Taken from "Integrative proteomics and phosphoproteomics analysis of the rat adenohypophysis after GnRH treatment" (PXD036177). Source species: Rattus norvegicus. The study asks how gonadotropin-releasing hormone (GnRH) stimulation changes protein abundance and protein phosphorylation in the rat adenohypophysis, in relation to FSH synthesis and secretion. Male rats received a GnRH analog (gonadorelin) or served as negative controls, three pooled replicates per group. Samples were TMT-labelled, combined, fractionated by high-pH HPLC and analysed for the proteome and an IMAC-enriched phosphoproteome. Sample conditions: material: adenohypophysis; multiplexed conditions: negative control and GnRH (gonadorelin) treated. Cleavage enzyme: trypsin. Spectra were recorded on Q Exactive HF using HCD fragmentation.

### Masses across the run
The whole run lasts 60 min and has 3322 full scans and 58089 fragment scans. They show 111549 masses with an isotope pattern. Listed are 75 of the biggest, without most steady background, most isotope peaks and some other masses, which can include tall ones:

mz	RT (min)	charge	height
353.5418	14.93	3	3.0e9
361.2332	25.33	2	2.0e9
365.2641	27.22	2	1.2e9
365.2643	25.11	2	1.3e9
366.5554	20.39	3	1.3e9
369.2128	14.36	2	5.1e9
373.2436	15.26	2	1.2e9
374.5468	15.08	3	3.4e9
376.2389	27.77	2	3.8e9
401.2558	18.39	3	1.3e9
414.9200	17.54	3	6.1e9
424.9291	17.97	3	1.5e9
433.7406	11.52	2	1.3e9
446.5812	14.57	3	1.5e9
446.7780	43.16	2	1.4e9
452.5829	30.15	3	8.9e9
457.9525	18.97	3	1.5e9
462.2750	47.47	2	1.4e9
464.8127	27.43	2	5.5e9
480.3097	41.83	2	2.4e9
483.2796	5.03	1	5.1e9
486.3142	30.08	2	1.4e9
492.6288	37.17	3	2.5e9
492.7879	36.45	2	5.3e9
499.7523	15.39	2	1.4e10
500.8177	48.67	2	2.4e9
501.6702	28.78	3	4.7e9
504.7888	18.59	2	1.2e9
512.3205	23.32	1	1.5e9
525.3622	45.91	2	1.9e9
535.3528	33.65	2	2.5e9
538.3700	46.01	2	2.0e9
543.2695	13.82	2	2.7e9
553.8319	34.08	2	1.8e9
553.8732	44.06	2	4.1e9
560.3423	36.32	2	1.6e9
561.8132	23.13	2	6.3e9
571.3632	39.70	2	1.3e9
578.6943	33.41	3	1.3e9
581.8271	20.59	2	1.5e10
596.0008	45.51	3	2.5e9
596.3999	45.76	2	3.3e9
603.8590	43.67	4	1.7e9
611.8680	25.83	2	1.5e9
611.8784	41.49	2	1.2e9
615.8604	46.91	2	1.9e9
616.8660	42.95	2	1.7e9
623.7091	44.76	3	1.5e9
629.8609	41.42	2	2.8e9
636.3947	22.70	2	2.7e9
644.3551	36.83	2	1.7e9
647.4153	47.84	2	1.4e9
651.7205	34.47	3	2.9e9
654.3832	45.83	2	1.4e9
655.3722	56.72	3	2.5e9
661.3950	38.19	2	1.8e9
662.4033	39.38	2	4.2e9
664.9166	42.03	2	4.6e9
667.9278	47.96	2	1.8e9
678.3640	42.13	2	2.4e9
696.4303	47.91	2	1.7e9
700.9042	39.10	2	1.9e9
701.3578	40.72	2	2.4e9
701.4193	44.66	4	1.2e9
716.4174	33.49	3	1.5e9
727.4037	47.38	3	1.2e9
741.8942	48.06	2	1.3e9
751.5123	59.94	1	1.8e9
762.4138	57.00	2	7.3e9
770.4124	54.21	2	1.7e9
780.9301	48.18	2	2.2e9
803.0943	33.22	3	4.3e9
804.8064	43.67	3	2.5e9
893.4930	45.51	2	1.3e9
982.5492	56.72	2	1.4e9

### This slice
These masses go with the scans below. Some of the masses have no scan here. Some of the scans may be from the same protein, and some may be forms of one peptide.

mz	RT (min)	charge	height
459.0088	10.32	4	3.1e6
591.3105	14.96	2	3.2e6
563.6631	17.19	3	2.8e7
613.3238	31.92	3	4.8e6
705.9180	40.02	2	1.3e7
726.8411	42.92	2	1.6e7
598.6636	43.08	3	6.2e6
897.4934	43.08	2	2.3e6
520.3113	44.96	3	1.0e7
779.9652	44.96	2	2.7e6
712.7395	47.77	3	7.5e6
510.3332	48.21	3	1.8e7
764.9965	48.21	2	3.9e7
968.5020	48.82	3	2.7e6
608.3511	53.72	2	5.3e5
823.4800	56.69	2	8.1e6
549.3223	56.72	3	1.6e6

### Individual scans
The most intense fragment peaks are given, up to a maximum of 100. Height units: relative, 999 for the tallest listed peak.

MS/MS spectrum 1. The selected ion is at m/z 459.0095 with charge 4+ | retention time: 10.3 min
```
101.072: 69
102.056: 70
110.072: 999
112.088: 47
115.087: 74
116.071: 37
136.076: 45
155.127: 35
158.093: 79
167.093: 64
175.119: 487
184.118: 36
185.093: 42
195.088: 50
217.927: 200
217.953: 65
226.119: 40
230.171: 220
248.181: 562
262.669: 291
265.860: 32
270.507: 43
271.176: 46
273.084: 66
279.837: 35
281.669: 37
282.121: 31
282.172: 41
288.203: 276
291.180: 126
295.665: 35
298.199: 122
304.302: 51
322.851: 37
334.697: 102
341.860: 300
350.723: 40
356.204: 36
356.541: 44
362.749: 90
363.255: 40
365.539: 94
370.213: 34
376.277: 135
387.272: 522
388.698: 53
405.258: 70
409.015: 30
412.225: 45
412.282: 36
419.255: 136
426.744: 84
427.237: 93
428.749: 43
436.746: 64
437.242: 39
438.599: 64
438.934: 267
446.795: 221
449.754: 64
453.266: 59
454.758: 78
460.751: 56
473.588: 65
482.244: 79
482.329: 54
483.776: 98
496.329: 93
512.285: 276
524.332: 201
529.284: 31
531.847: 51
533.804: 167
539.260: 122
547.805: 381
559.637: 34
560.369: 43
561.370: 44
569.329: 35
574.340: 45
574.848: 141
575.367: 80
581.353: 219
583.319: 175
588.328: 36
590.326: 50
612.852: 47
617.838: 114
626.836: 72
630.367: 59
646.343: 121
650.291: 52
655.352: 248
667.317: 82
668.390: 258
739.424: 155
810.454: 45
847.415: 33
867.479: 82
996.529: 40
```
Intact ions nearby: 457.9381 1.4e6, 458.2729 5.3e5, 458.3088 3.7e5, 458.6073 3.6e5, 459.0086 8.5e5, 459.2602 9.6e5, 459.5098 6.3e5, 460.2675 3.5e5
Proposed peptide: no peptide assigned

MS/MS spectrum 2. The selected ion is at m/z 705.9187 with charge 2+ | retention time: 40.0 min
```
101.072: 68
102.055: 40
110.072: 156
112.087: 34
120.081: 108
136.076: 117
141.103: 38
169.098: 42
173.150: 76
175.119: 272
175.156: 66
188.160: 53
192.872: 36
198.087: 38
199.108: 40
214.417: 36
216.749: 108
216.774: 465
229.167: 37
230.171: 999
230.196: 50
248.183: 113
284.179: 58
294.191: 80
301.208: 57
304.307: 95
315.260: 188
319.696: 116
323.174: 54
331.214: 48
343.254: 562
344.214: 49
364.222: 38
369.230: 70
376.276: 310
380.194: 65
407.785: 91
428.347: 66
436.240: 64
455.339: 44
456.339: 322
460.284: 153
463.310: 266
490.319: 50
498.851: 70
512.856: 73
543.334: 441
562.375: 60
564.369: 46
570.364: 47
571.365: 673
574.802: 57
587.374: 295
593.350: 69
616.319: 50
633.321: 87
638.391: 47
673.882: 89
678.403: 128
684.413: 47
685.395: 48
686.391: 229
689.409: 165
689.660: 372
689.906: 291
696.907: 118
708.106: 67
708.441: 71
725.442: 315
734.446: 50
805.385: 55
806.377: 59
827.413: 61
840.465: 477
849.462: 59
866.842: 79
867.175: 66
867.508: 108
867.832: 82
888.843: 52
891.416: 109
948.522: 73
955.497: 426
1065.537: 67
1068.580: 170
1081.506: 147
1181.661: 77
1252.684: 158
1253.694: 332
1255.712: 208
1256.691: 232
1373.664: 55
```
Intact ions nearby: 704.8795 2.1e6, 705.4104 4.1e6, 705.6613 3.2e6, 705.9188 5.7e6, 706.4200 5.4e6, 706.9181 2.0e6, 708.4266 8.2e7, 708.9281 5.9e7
Proposed peptide: (+229.16)-LIN(+0.98)DYVSK(+229.16) (0.99)
Assigned peaks: imm. Y = 136.076 | intact tag = 230.171 | a(1) = 315.260 | b(1) = 343.254 | y(1) = 376.276 | a(2) = 428.347 | b(2) = 456.339 | y(2) = 463.310 | y(3) = 562.375 | b(3) = 571.365 | b(4) = 686.391 | p-H2O²⁺ = 696.907 | y(4) = 725.442 | y(5) = 840.465 | b(5) = 849.462 | b(6) = 948.522 | y(6) = 955.497 | y(7) = 1068.580

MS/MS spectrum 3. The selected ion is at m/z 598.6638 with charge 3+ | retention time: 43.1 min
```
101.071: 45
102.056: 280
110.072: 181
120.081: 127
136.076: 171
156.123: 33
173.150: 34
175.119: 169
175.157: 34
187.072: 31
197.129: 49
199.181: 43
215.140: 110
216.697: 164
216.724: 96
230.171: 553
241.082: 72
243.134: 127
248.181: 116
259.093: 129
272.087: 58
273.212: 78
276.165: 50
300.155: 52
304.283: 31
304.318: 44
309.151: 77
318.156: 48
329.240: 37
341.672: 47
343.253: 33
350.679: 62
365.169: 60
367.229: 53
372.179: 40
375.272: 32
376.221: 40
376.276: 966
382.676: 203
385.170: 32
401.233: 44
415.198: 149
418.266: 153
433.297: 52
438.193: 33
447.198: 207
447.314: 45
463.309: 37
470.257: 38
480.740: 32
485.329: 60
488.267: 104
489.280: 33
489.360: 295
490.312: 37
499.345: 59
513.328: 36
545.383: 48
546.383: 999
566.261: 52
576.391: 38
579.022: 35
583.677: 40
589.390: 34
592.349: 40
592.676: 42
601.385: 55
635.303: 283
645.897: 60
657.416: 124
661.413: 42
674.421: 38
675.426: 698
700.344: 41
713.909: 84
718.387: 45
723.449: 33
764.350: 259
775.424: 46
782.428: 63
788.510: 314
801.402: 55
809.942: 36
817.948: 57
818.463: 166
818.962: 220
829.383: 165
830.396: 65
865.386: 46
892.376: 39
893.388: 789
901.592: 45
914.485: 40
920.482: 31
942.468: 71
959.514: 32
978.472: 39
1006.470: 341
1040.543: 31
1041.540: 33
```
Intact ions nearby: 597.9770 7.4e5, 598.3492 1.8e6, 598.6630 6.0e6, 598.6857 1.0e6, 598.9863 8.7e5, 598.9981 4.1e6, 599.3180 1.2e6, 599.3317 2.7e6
Proposed peptide: (+229.16)-GNSM(+15.99)EEILEGLK(+229.16) (0.99)
Assigned peaks: imm. E = 102.056 | internal EG = 187.072 | internal EI-CO = 215.140 | intact tag = 230.171 | internal EE-H2O = 241.082 | internal EI = 243.134 | internal EE = 259.093 | internal LEG = 300.155 | internal EEI = 372.179 | y(1) = 376.276 | b(2) = 401.233 | b(3)-H2O = 470.257 | b(3) = 488.267 | y(2) = 489.360 | y(3) = 546.383 | b(4) = 635.303 | y(4)-H2O = 657.416 | y(4) = 675.426 | b(5)-CH4SO = 700.344 | b(5) = 764.350 | y(5) = 788.510 | b(6) = 893.388 | y(6) = 901.592 | b(7)-CH4SO = 942.468 | a(7) = 978.472 | b(7) = 1006.470

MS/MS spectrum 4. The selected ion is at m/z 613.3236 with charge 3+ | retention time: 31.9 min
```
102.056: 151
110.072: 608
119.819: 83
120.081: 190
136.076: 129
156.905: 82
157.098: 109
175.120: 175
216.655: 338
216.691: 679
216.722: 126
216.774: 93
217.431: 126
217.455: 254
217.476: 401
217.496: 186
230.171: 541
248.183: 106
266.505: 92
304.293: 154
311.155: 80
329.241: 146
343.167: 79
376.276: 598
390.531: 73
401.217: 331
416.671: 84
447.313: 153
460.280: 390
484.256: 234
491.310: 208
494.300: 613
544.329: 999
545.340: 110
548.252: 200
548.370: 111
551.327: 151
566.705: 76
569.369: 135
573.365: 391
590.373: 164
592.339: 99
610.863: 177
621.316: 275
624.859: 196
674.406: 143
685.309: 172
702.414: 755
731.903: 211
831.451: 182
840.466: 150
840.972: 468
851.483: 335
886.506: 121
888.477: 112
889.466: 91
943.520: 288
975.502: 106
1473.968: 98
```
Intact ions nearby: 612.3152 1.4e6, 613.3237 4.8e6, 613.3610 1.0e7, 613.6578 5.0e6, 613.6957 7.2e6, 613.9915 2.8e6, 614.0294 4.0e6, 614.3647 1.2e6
Proposed peptide: (+229.16)-VMIEPSGPIHM(+15.99)PER (0.99)
Assigned peaks: imm. E = 102.056 | imm. H = 110.072 | y(1) = 175.120 | intact tag = 230.171 | b(1) = 329.241 | y(3) = 401.217 | b(2) = 460.280 | y(4)-CH4SO = 484.256 | y(4) = 548.252 | b(3) = 573.365 | y(5)-CH4SO = 621.316 | y(5) = 685.309 | b(4) = 702.414 | y(7)-CH4SO = 831.451 | b(6) = 886.506 | y(8)-CH4SO = 888.477 | b(7) = 943.520 | y(9)-CH4SO = 975.502

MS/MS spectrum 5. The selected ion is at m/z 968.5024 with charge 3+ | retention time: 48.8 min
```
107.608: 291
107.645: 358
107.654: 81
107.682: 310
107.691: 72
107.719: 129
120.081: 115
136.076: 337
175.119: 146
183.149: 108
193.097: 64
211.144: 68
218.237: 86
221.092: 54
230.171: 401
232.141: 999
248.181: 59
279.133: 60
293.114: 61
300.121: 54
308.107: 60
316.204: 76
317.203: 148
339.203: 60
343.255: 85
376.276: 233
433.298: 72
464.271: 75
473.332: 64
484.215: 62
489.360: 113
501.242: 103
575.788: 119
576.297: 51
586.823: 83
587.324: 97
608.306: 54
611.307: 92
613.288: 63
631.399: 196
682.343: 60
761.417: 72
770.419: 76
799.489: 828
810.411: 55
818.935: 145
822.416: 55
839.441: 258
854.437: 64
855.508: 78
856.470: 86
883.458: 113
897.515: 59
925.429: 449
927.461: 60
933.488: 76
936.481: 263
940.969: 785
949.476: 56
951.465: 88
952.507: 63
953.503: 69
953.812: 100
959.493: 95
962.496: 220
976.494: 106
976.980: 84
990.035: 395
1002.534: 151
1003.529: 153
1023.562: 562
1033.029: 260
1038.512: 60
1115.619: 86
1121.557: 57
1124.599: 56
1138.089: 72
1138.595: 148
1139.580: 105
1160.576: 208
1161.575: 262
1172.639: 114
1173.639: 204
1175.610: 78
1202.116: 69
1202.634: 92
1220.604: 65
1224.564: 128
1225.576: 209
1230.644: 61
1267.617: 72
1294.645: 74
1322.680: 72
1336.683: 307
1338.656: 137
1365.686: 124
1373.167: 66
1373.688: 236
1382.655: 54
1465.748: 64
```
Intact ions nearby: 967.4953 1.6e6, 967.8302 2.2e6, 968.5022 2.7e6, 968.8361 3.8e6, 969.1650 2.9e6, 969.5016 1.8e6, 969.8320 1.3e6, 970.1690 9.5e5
Proposed peptide: (+229.16)-SFSMQDLTLIRDEDALPLQGPDGR (0.99)
Assigned peaks: imm. F = 120.081 | y(1) = 175.119 | internal LP-CO = 183.149 | internal LP = 211.144 | intact tag = 230.171 | y(2) = 232.141 | b(1) = 317.203 | internal PLQ = 339.203 | b(2) = 464.271 | y(5)-NH3 = 484.215 | y(5) = 501.242 | internal PLQGPD = 608.306 | b(4) = 682.343 | b(11)²⁺ = 761.417 | b(5) = 810.411 | b(12)²⁺ = 818.935 | y(8)-NH3 = 822.416 | y(8) = 839.441 | b(13)²⁺ = 883.458 | b(6) = 925.429 | y(17)²⁺ = 933.488 | b(14)²⁺ = 940.969 | y(9) = 952.507 | y(9) isotope = 953.503 | p-H2O³⁺ = 962.496 | b(15)²⁺ = 976.494 | y(18)²⁺ = 990.035 | y(10) = 1023.562 | b(16)²⁺ = 1033.029 | b(7) = 1038.512 | b(8)-H2O = 1121.557 | b(18)²⁺ = 1138.089 | y(11) = 1138.595 | b(8) = 1139.580 | b(19)²⁺ = 1202.116 | y(22)²⁺ = 1220.604 | b(20)²⁺ = 1230.644 | y(12) = 1267.617 | b(22)²⁺ = 1336.683 | y(13) = 1382.655

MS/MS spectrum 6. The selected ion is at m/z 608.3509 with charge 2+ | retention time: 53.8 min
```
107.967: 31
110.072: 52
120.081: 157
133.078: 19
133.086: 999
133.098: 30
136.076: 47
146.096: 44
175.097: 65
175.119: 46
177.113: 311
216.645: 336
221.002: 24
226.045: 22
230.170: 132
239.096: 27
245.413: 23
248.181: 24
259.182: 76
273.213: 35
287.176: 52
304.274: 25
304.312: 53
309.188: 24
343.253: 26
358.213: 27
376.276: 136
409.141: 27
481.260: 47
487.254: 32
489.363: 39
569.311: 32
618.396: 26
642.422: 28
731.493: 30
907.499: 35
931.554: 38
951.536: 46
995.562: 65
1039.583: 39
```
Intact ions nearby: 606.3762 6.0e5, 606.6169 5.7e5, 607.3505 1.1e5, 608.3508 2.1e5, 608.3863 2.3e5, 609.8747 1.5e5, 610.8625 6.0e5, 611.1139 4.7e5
Proposed peptide: unknown

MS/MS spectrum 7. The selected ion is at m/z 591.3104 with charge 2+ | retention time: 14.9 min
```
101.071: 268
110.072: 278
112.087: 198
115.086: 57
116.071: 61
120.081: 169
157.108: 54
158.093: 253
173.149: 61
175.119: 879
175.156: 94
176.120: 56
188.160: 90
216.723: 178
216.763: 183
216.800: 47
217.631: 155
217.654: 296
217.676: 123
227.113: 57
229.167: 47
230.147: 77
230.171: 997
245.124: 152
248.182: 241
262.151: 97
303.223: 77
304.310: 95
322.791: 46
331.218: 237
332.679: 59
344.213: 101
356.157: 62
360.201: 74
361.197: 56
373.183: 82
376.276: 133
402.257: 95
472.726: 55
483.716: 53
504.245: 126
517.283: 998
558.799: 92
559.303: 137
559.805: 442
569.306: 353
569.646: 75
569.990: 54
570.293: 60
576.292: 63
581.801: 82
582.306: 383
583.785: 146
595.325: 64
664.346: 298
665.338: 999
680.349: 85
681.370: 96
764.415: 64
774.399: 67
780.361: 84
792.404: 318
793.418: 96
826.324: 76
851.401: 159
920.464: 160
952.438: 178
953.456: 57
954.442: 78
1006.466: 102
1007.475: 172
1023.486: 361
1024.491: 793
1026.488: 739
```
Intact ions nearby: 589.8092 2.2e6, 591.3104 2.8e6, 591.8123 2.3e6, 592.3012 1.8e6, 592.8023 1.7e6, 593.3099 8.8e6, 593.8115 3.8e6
Proposed peptide: (+229.16)-TADFQQSR (0.99)
Assigned peaks: imm. Q = 101.071 | imm. R-NH3 = 112.087 | imm. F = 120.081 | y(1)-H2O = 157.108 | y(1)-NH3 = 158.093 | y(1) = 175.119 | y(1) isotope = 176.120 | intact tag = 230.171 | y(2)-NH3 = 245.124 | y(2) = 262.151 | a(1) = 303.223 | b(1) = 331.218 | y(3)-NH3 = 373.183 | b(2) = 402.257 | b(3) = 517.283 | p-H2O²⁺ = 582.306 | b(4) = 664.346 | y(5) = 665.338 | a(5) = 764.415 | b(5)-H2O = 774.399 | y(6) = 780.361 | b(5) = 792.404 | y(7) = 851.401 | b(6) = 920.464

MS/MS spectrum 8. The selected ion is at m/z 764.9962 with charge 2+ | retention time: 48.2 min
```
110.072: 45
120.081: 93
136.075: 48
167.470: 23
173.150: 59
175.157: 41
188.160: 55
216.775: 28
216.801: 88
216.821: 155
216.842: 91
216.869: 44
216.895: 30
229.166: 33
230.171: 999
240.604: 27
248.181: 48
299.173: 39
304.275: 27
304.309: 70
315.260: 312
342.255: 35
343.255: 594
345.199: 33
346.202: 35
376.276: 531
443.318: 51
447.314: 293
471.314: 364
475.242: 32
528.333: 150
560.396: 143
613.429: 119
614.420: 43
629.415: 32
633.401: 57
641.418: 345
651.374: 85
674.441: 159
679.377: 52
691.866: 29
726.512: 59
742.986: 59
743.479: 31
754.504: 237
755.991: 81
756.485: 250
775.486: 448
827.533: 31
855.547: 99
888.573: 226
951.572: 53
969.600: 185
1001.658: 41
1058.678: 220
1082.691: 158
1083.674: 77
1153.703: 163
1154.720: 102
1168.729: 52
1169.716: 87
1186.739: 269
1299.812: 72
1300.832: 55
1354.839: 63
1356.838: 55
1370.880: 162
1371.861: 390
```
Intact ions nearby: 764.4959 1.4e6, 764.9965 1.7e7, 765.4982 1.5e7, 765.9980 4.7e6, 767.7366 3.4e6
Proposed peptide: (+229.16)-IQGLITNLAK(+229.16) (0.99)
Assigned peaks: intact tag = 230.171 | internal QGL = 299.173 | a(1) = 315.260 | b(1) = 343.255 | y(1) = 376.276 | a(2) = 443.318 | y(2) = 447.314 | b(2) = 471.314 | b(3) = 528.333 | y(3) = 560.396 | a(4) = 613.429 | b(4) = 641.418 | y(4) = 674.441 | a(5) = 726.512 | b(5) = 754.504 | p-H2O²⁺ = 755.991 | p-NH3²⁺ = 756.485 | y(5) = 775.486 | b(6) = 855.547 | y(6) = 888.573 | b(7) = 969.600 | y(7) = 1001.658 | y(8) = 1058.678 | y(9)-H2O = 1168.729 | y(9)-NH3 = 1169.716 | y(9) = 1186.739

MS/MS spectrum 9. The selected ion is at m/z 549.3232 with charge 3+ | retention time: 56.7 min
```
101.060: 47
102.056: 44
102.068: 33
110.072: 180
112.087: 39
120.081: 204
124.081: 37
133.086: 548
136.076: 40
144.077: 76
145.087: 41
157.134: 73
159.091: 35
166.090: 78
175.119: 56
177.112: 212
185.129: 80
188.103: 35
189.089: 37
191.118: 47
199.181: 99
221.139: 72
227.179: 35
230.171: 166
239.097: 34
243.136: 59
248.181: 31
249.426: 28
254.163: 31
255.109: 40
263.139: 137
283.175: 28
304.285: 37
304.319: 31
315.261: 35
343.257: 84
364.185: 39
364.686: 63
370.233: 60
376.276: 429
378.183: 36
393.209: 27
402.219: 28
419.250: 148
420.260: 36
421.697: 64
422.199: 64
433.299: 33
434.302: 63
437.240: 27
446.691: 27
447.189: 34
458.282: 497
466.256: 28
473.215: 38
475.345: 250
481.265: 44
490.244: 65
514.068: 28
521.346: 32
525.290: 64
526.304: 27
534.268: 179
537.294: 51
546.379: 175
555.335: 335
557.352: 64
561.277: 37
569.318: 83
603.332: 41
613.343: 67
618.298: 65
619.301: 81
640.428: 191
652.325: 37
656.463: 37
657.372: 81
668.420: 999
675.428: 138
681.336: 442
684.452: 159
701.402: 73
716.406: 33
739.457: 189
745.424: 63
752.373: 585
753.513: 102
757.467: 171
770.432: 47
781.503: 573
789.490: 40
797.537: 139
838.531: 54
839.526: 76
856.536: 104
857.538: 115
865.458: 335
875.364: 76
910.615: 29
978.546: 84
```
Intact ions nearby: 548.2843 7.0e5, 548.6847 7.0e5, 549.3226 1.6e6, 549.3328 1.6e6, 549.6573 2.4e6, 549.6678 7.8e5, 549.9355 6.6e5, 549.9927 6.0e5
Proposed peptide: (+229.16)-LDPLIIAFDRPF (0.99)
Assigned peaks: imm. R-NH3 = 112.087 | imm. F = 120.081 | internal IA-CO = 157.134 | internal IA = 185.129 | intact tag = 230.171 | internal RP = 254.163 | y(2) = 263.139 | a(1) = 315.261 | b(1) = 343.257 | b(2) = 458.282 | y(8)-NH3²⁺ = 481.265 | internal AFDR = 490.244 | y(4) = 534.268 | b(3) = 555.335 | a(4) = 640.428 | b(4) = 668.420 | y(5) = 681.336 | y(6) = 752.373 | a(5) = 753.513 | b(5) = 781.503 | y(7) = 865.458 | y(8) = 978.546

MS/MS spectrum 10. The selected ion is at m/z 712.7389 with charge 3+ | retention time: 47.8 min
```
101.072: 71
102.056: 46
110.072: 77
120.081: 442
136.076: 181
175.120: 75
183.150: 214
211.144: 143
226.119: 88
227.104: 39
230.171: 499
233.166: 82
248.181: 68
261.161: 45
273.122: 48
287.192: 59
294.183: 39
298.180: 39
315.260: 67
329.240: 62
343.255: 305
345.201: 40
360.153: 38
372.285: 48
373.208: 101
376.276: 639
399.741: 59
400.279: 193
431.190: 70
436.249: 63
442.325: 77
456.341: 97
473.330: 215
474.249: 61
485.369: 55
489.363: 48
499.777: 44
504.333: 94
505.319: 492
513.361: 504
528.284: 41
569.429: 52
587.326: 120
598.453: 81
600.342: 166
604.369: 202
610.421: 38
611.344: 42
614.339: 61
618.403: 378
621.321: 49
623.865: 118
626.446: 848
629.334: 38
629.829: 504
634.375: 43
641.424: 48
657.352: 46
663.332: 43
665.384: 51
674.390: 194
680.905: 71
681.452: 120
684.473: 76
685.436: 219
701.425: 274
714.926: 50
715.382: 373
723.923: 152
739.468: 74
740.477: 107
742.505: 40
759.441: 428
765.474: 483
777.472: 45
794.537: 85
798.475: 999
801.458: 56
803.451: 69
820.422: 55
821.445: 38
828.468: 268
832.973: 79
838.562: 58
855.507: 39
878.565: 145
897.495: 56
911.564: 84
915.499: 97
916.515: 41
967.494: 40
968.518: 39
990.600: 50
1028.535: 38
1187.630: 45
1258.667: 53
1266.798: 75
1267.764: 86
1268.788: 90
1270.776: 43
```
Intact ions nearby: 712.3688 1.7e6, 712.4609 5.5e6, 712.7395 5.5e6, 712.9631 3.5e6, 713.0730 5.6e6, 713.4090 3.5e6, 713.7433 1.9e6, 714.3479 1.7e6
Proposed peptide: (+229.16)-DEIQISTGNALFIEK(+229.16) (0.99)
Assigned peaks: imm. Q = 101.072 | imm. E = 102.056 | imm. F = 120.081 | intact tag = 230.171 | internal TGN = 273.122 | b(1) = 345.201 | internal STGN = 360.153 | y(1) = 376.276 | b(2) = 474.249 | y(2) = 505.319 | b(3) = 587.326 | y(3) = 618.403 | b(4) = 715.382 | y(4) = 765.474 | b(5) = 828.468 | y(5) = 878.565 | b(6)-H2O = 897.495 | b(6) = 915.499 | b(9) = 1187.630 | b(10) = 1258.667

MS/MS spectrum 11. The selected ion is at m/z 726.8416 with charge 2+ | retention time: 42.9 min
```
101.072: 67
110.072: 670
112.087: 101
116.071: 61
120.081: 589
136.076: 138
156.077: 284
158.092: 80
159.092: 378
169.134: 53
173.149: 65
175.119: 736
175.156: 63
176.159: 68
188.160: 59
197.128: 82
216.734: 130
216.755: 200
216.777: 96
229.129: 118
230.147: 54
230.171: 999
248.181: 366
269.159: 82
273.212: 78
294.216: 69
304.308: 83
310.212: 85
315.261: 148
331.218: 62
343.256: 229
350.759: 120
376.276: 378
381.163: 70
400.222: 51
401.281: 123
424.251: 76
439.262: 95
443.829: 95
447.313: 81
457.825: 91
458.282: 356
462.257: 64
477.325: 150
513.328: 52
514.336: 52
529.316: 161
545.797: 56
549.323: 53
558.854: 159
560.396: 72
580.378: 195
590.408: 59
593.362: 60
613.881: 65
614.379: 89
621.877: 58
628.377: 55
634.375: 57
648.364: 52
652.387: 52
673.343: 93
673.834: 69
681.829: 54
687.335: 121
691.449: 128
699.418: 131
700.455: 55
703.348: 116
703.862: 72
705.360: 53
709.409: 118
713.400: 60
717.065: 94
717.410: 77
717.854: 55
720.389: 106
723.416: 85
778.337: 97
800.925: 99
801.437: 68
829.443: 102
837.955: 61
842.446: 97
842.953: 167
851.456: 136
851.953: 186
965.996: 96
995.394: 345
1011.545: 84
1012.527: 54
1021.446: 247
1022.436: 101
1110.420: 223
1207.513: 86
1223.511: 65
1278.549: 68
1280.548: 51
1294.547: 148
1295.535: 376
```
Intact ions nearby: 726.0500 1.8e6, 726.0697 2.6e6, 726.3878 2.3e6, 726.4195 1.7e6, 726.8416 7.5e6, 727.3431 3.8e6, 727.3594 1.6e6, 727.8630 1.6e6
Proposed peptide: (+229.16)-IDC(+57.02)C(+57.02)WGWAR (0.99)
Assigned peaks: imm. R-NH3 = 112.087 | y(1)-NH3 = 158.092 | imm. W = 159.092 | y(1) = 175.119 | y(2)-NH3 = 229.129 | intact tag = 230.171 | a(1) = 315.261 | b(1) = 343.256 | b(2) = 458.282 | b(4) = 778.337 | y(7) = 995.394 | b(6) = 1021.446 | y(8) = 1110.420 | b(7) = 1207.513 | b(8) = 1278.549

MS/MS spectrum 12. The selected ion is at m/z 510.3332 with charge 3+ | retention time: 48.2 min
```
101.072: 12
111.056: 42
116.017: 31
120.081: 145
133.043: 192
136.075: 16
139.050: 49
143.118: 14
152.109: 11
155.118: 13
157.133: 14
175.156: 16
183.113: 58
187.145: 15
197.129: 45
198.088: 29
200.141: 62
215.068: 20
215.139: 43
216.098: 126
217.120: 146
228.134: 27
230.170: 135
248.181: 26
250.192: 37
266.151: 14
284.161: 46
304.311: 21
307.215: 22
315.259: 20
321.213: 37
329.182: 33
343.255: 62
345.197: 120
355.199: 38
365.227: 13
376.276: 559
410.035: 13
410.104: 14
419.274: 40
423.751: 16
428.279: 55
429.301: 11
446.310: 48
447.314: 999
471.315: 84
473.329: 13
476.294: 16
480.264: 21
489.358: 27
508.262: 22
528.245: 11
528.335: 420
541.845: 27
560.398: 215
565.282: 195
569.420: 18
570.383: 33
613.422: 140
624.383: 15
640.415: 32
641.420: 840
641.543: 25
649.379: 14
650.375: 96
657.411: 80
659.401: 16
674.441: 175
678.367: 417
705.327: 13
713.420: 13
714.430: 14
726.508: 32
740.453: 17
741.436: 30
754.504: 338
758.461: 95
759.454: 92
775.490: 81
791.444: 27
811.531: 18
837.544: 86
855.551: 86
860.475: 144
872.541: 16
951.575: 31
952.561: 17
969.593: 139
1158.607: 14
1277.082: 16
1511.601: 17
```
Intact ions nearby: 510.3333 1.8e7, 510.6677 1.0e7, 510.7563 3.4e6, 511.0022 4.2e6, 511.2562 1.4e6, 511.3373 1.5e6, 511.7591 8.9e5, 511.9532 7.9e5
Same neutral mass as scan 8, in a different charge state and at about the same time. Shared peaks include that scan's b(5), b(6), b(7), y(1), y(2), y(3), y(4) and y(5).
Proposed peptide: (+229.16)-IQGLITNLAK(+229.16) (0.99)
Assigned peaks: imm. Q = 101.072 | internal IT-CO = 187.145 | internal IT-H2O = 197.129 | internal TN-H2O = 198.088 | internal NL-CO = 200.141 | internal IT = 215.139 | internal TN = 216.098 | internal NL = 228.134 | intact tag = 230.170 | a(1) = 315.259 | internal ITN = 329.182 | b(1) = 343.255 | y(1) = 376.276 | y(2)-H2O = 429.301 | y(2) = 447.314 | b(2) = 471.315 | b(3) = 528.335 | y(3) = 560.398 | a(4) = 613.422 | b(4) = 641.420 | y(4)-NH3 = 657.411 | y(4) = 674.441 | a(5) = 726.508 | b(5) = 754.504 | y(5)-NH3 = 758.461 | y(5) = 775.490 | b(6)-H2O = 837.544 | b(6) = 855.551 | b(7)-H2O = 951.575 | b(7)-NH3 = 952.561 | b(7) = 969.593

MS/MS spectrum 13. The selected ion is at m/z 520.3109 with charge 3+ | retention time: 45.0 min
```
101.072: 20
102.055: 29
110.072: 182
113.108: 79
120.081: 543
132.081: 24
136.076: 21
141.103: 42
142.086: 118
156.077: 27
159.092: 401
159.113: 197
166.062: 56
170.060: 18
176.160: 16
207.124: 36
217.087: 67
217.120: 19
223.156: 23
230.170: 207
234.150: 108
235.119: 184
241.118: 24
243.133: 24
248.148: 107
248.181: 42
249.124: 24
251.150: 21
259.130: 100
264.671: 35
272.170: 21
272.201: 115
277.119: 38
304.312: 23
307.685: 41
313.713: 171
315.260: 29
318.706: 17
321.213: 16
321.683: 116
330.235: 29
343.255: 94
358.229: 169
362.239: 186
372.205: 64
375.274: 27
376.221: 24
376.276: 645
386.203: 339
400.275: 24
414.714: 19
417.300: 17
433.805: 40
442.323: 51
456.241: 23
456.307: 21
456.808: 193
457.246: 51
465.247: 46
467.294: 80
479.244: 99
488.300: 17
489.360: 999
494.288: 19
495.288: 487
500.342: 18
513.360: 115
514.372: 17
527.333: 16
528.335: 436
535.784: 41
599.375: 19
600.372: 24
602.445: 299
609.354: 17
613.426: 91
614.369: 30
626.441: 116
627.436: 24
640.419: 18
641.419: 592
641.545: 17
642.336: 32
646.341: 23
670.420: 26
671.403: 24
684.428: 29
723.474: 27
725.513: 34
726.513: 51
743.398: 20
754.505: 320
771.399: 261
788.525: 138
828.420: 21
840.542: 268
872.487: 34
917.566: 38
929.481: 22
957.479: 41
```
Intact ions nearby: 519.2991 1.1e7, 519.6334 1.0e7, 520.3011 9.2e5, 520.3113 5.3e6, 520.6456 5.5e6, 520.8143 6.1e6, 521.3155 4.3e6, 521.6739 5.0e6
Proposed peptide: (+229.16)-QHFEWLLK(+229.16) (0.99)
Assigned peaks: imm. Q = 101.072 | imm. E = 102.055 | imm. H = 110.072 | imm. F = 120.081 | imm. W = 159.092 | intact tag = 230.170 | b(2)²⁺ = 248.148 | internal FE-CO = 249.124 | internal FE = 277.119 | b(3)²⁺ = 321.683 | a(1) = 330.235 | b(1) = 358.229 | y(1) = 376.276 | b(4)²⁺ = 386.203 | a(2) = 467.294 | b(5)²⁺ = 479.244 | y(2) = 489.360 | b(2) = 495.288 | b(6)²⁺ = 535.784 | y(3) = 602.445 | b(4) = 771.399 | y(4) = 788.525 | y(5) = 917.566 | a(5) = 929.481 | b(5) = 957.479

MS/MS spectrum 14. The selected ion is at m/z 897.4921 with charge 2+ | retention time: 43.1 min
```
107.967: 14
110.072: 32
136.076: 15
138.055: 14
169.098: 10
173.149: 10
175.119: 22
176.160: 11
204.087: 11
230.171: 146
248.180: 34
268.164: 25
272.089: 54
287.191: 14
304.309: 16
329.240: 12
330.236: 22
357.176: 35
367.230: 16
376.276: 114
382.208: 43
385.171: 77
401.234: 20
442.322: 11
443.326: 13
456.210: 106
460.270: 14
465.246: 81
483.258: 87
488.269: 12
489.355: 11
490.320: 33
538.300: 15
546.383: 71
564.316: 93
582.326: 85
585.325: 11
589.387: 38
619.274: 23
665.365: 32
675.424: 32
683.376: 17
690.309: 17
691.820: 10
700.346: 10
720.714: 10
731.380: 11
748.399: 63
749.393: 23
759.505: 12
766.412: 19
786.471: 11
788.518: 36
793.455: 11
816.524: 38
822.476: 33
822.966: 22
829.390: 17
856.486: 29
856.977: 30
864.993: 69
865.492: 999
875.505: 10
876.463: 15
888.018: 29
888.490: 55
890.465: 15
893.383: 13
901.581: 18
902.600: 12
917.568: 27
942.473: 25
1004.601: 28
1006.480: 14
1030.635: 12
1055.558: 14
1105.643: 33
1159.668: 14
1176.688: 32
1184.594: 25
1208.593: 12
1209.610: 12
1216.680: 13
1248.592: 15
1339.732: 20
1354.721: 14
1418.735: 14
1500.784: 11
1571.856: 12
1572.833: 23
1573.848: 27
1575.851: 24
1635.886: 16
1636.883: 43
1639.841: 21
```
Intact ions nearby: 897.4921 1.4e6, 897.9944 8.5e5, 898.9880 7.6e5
The same neutral mass as scan 3, in a different charge state and at about the same time. The peaks in common include that scan's b(6), b(7), y(1), y(2), y(3), y(4), y(5) and y(6).
Proposed peptide: (+229.16)-GNSM(+15.99)EEILEGLK(+229.16) (0.90)
Assigned peaks: intact tag = 230.171 | b(1) = 287.191 | y(1) = 376.276 | b(2) = 401.234 | a(3) = 460.270 | b(3) = 488.269 | y(2) = 489.355 | y(3) = 546.383 | y(4) = 675.424 | b(5)-CH4SO = 700.346 | y(5) = 788.518 | b(6)-CH4SO = 829.390 | p-CH4SO²⁺ = 865.492 | p-H2O²⁺ = 888.490 | b(6) = 893.383 | y(6) = 901.581 | b(7)-CH4SO = 942.473 | b(7) = 1006.480 | y(7) = 1030.635 | b(8)-CH4SO = 1055.558 | y(8) = 1159.668 | b(9)-CH4SO = 1184.594 | b(9) = 1248.592

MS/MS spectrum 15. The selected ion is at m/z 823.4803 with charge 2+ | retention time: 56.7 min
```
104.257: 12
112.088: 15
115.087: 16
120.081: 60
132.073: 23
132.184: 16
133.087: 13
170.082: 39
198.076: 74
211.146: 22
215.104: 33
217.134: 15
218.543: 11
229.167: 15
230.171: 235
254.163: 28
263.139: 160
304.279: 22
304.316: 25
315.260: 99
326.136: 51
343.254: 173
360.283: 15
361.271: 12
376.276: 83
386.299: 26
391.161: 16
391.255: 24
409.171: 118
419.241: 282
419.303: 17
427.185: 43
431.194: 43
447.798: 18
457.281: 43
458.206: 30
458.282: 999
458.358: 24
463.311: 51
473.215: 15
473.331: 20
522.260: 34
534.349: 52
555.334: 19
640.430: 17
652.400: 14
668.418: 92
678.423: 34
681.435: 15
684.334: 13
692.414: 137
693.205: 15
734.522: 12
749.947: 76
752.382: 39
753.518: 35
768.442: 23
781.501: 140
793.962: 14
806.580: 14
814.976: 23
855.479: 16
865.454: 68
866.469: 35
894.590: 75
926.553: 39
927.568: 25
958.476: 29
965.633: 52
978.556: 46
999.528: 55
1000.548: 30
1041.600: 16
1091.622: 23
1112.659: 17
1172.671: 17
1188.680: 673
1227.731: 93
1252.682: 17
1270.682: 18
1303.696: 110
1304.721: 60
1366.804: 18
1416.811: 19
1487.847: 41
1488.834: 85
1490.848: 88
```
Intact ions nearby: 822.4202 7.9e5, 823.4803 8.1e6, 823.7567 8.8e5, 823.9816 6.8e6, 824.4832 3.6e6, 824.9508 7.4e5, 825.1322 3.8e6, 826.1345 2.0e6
Same neutral mass as scan 9, at another charge and at about the same time. Shared peaks include scan 9's b(2), b(3), b(4), b(5), y(2), y(6), y(7) and y(8).
Proposed peptide: (+229.16)-LDPLIIAFDRPF (0.99)
Assigned peaks: imm. R-NH3 = 112.088 | imm. F = 120.081 | internal PL = 211.146 | intact tag = 230.171 | internal RP = 254.163 | y(2) = 263.139 | a(1) = 315.260 | b(1) = 343.254 | y(3) = 419.241 | b(2) = 458.282 | b(3) = 555.334 | b(4) = 668.418 | b(10)²⁺ = 692.414 | y(6) = 752.382 | b(5) = 781.501 | p-NH3²⁺ = 814.976 | y(7) = 865.454 | b(6) = 894.590 | b(7) = 965.633 | y(8) = 978.556 | y(9) = 1091.622 | y(10) = 1188.680 | b(9) = 1227.731 | y(11) = 1303.696 | b(10)-NH3 = 1366.804

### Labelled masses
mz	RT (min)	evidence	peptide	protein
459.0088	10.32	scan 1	not assigned	-
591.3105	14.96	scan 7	(+229.16)-TADFQQSR	Serpina3n
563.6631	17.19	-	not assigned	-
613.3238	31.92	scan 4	(+229.16)-VMIEPSGPIHM(+15.99)PER	Npnt
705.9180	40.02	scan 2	(+229.16)-LIN(+0.98)DYVSK(+229.16)	Serpina3n
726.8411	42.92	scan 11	(+229.16)-IDC(+57.02)C(+57.02)WGWAR	Npnt
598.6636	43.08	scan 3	(+229.16)-GNSM(+15.99)EEILEGLK(+229.16)	Serpina3n
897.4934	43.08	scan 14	(+229.16)-GNSM(+15.99)EEILEGLK(+229.16)	Serpina3n
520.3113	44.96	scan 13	(+229.16)-QHFEWLLK(+229.16)	Prep
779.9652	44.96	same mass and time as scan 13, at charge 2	(+229.16)-QHFEWLLK(+229.16)	Prep
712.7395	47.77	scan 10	(+229.16)-DEIQISTGNALFIEK(+229.16)	Serpina3n
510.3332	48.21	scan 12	(+229.16)-IQGLITNLAK(+229.16)	Serpina3n
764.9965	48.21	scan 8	(+229.16)-IQGLITNLAK(+229.16)	Serpina3n
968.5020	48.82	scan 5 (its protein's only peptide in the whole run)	(+229.16)-SFSMQDLTLIRDEDALPLQGPDGR	Reep2 (rests on one peptide)
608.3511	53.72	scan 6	not assigned	-
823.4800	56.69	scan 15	(+229.16)-LDPLIIAFDRPF	Serpina3n
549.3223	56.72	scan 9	(+229.16)-LDPLIIAFDRPF	Serpina3n

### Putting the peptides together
- Scans 2, 3, 7, 8, 9, 10, 12, 14 and 15: 6 peptides of Serine protease inhibitor A3N (Serpina3n, P09006). These scans cover residues 91-102, 129-143, 165-172, 177-184, 190-199 and 385-396 of its 418 residues.
- Scans 4 and 11: 2 peptides of Nephronectin (Npnt, A6HVU1). These scans cover residues 42-50 and 307-320 of its 606 residues.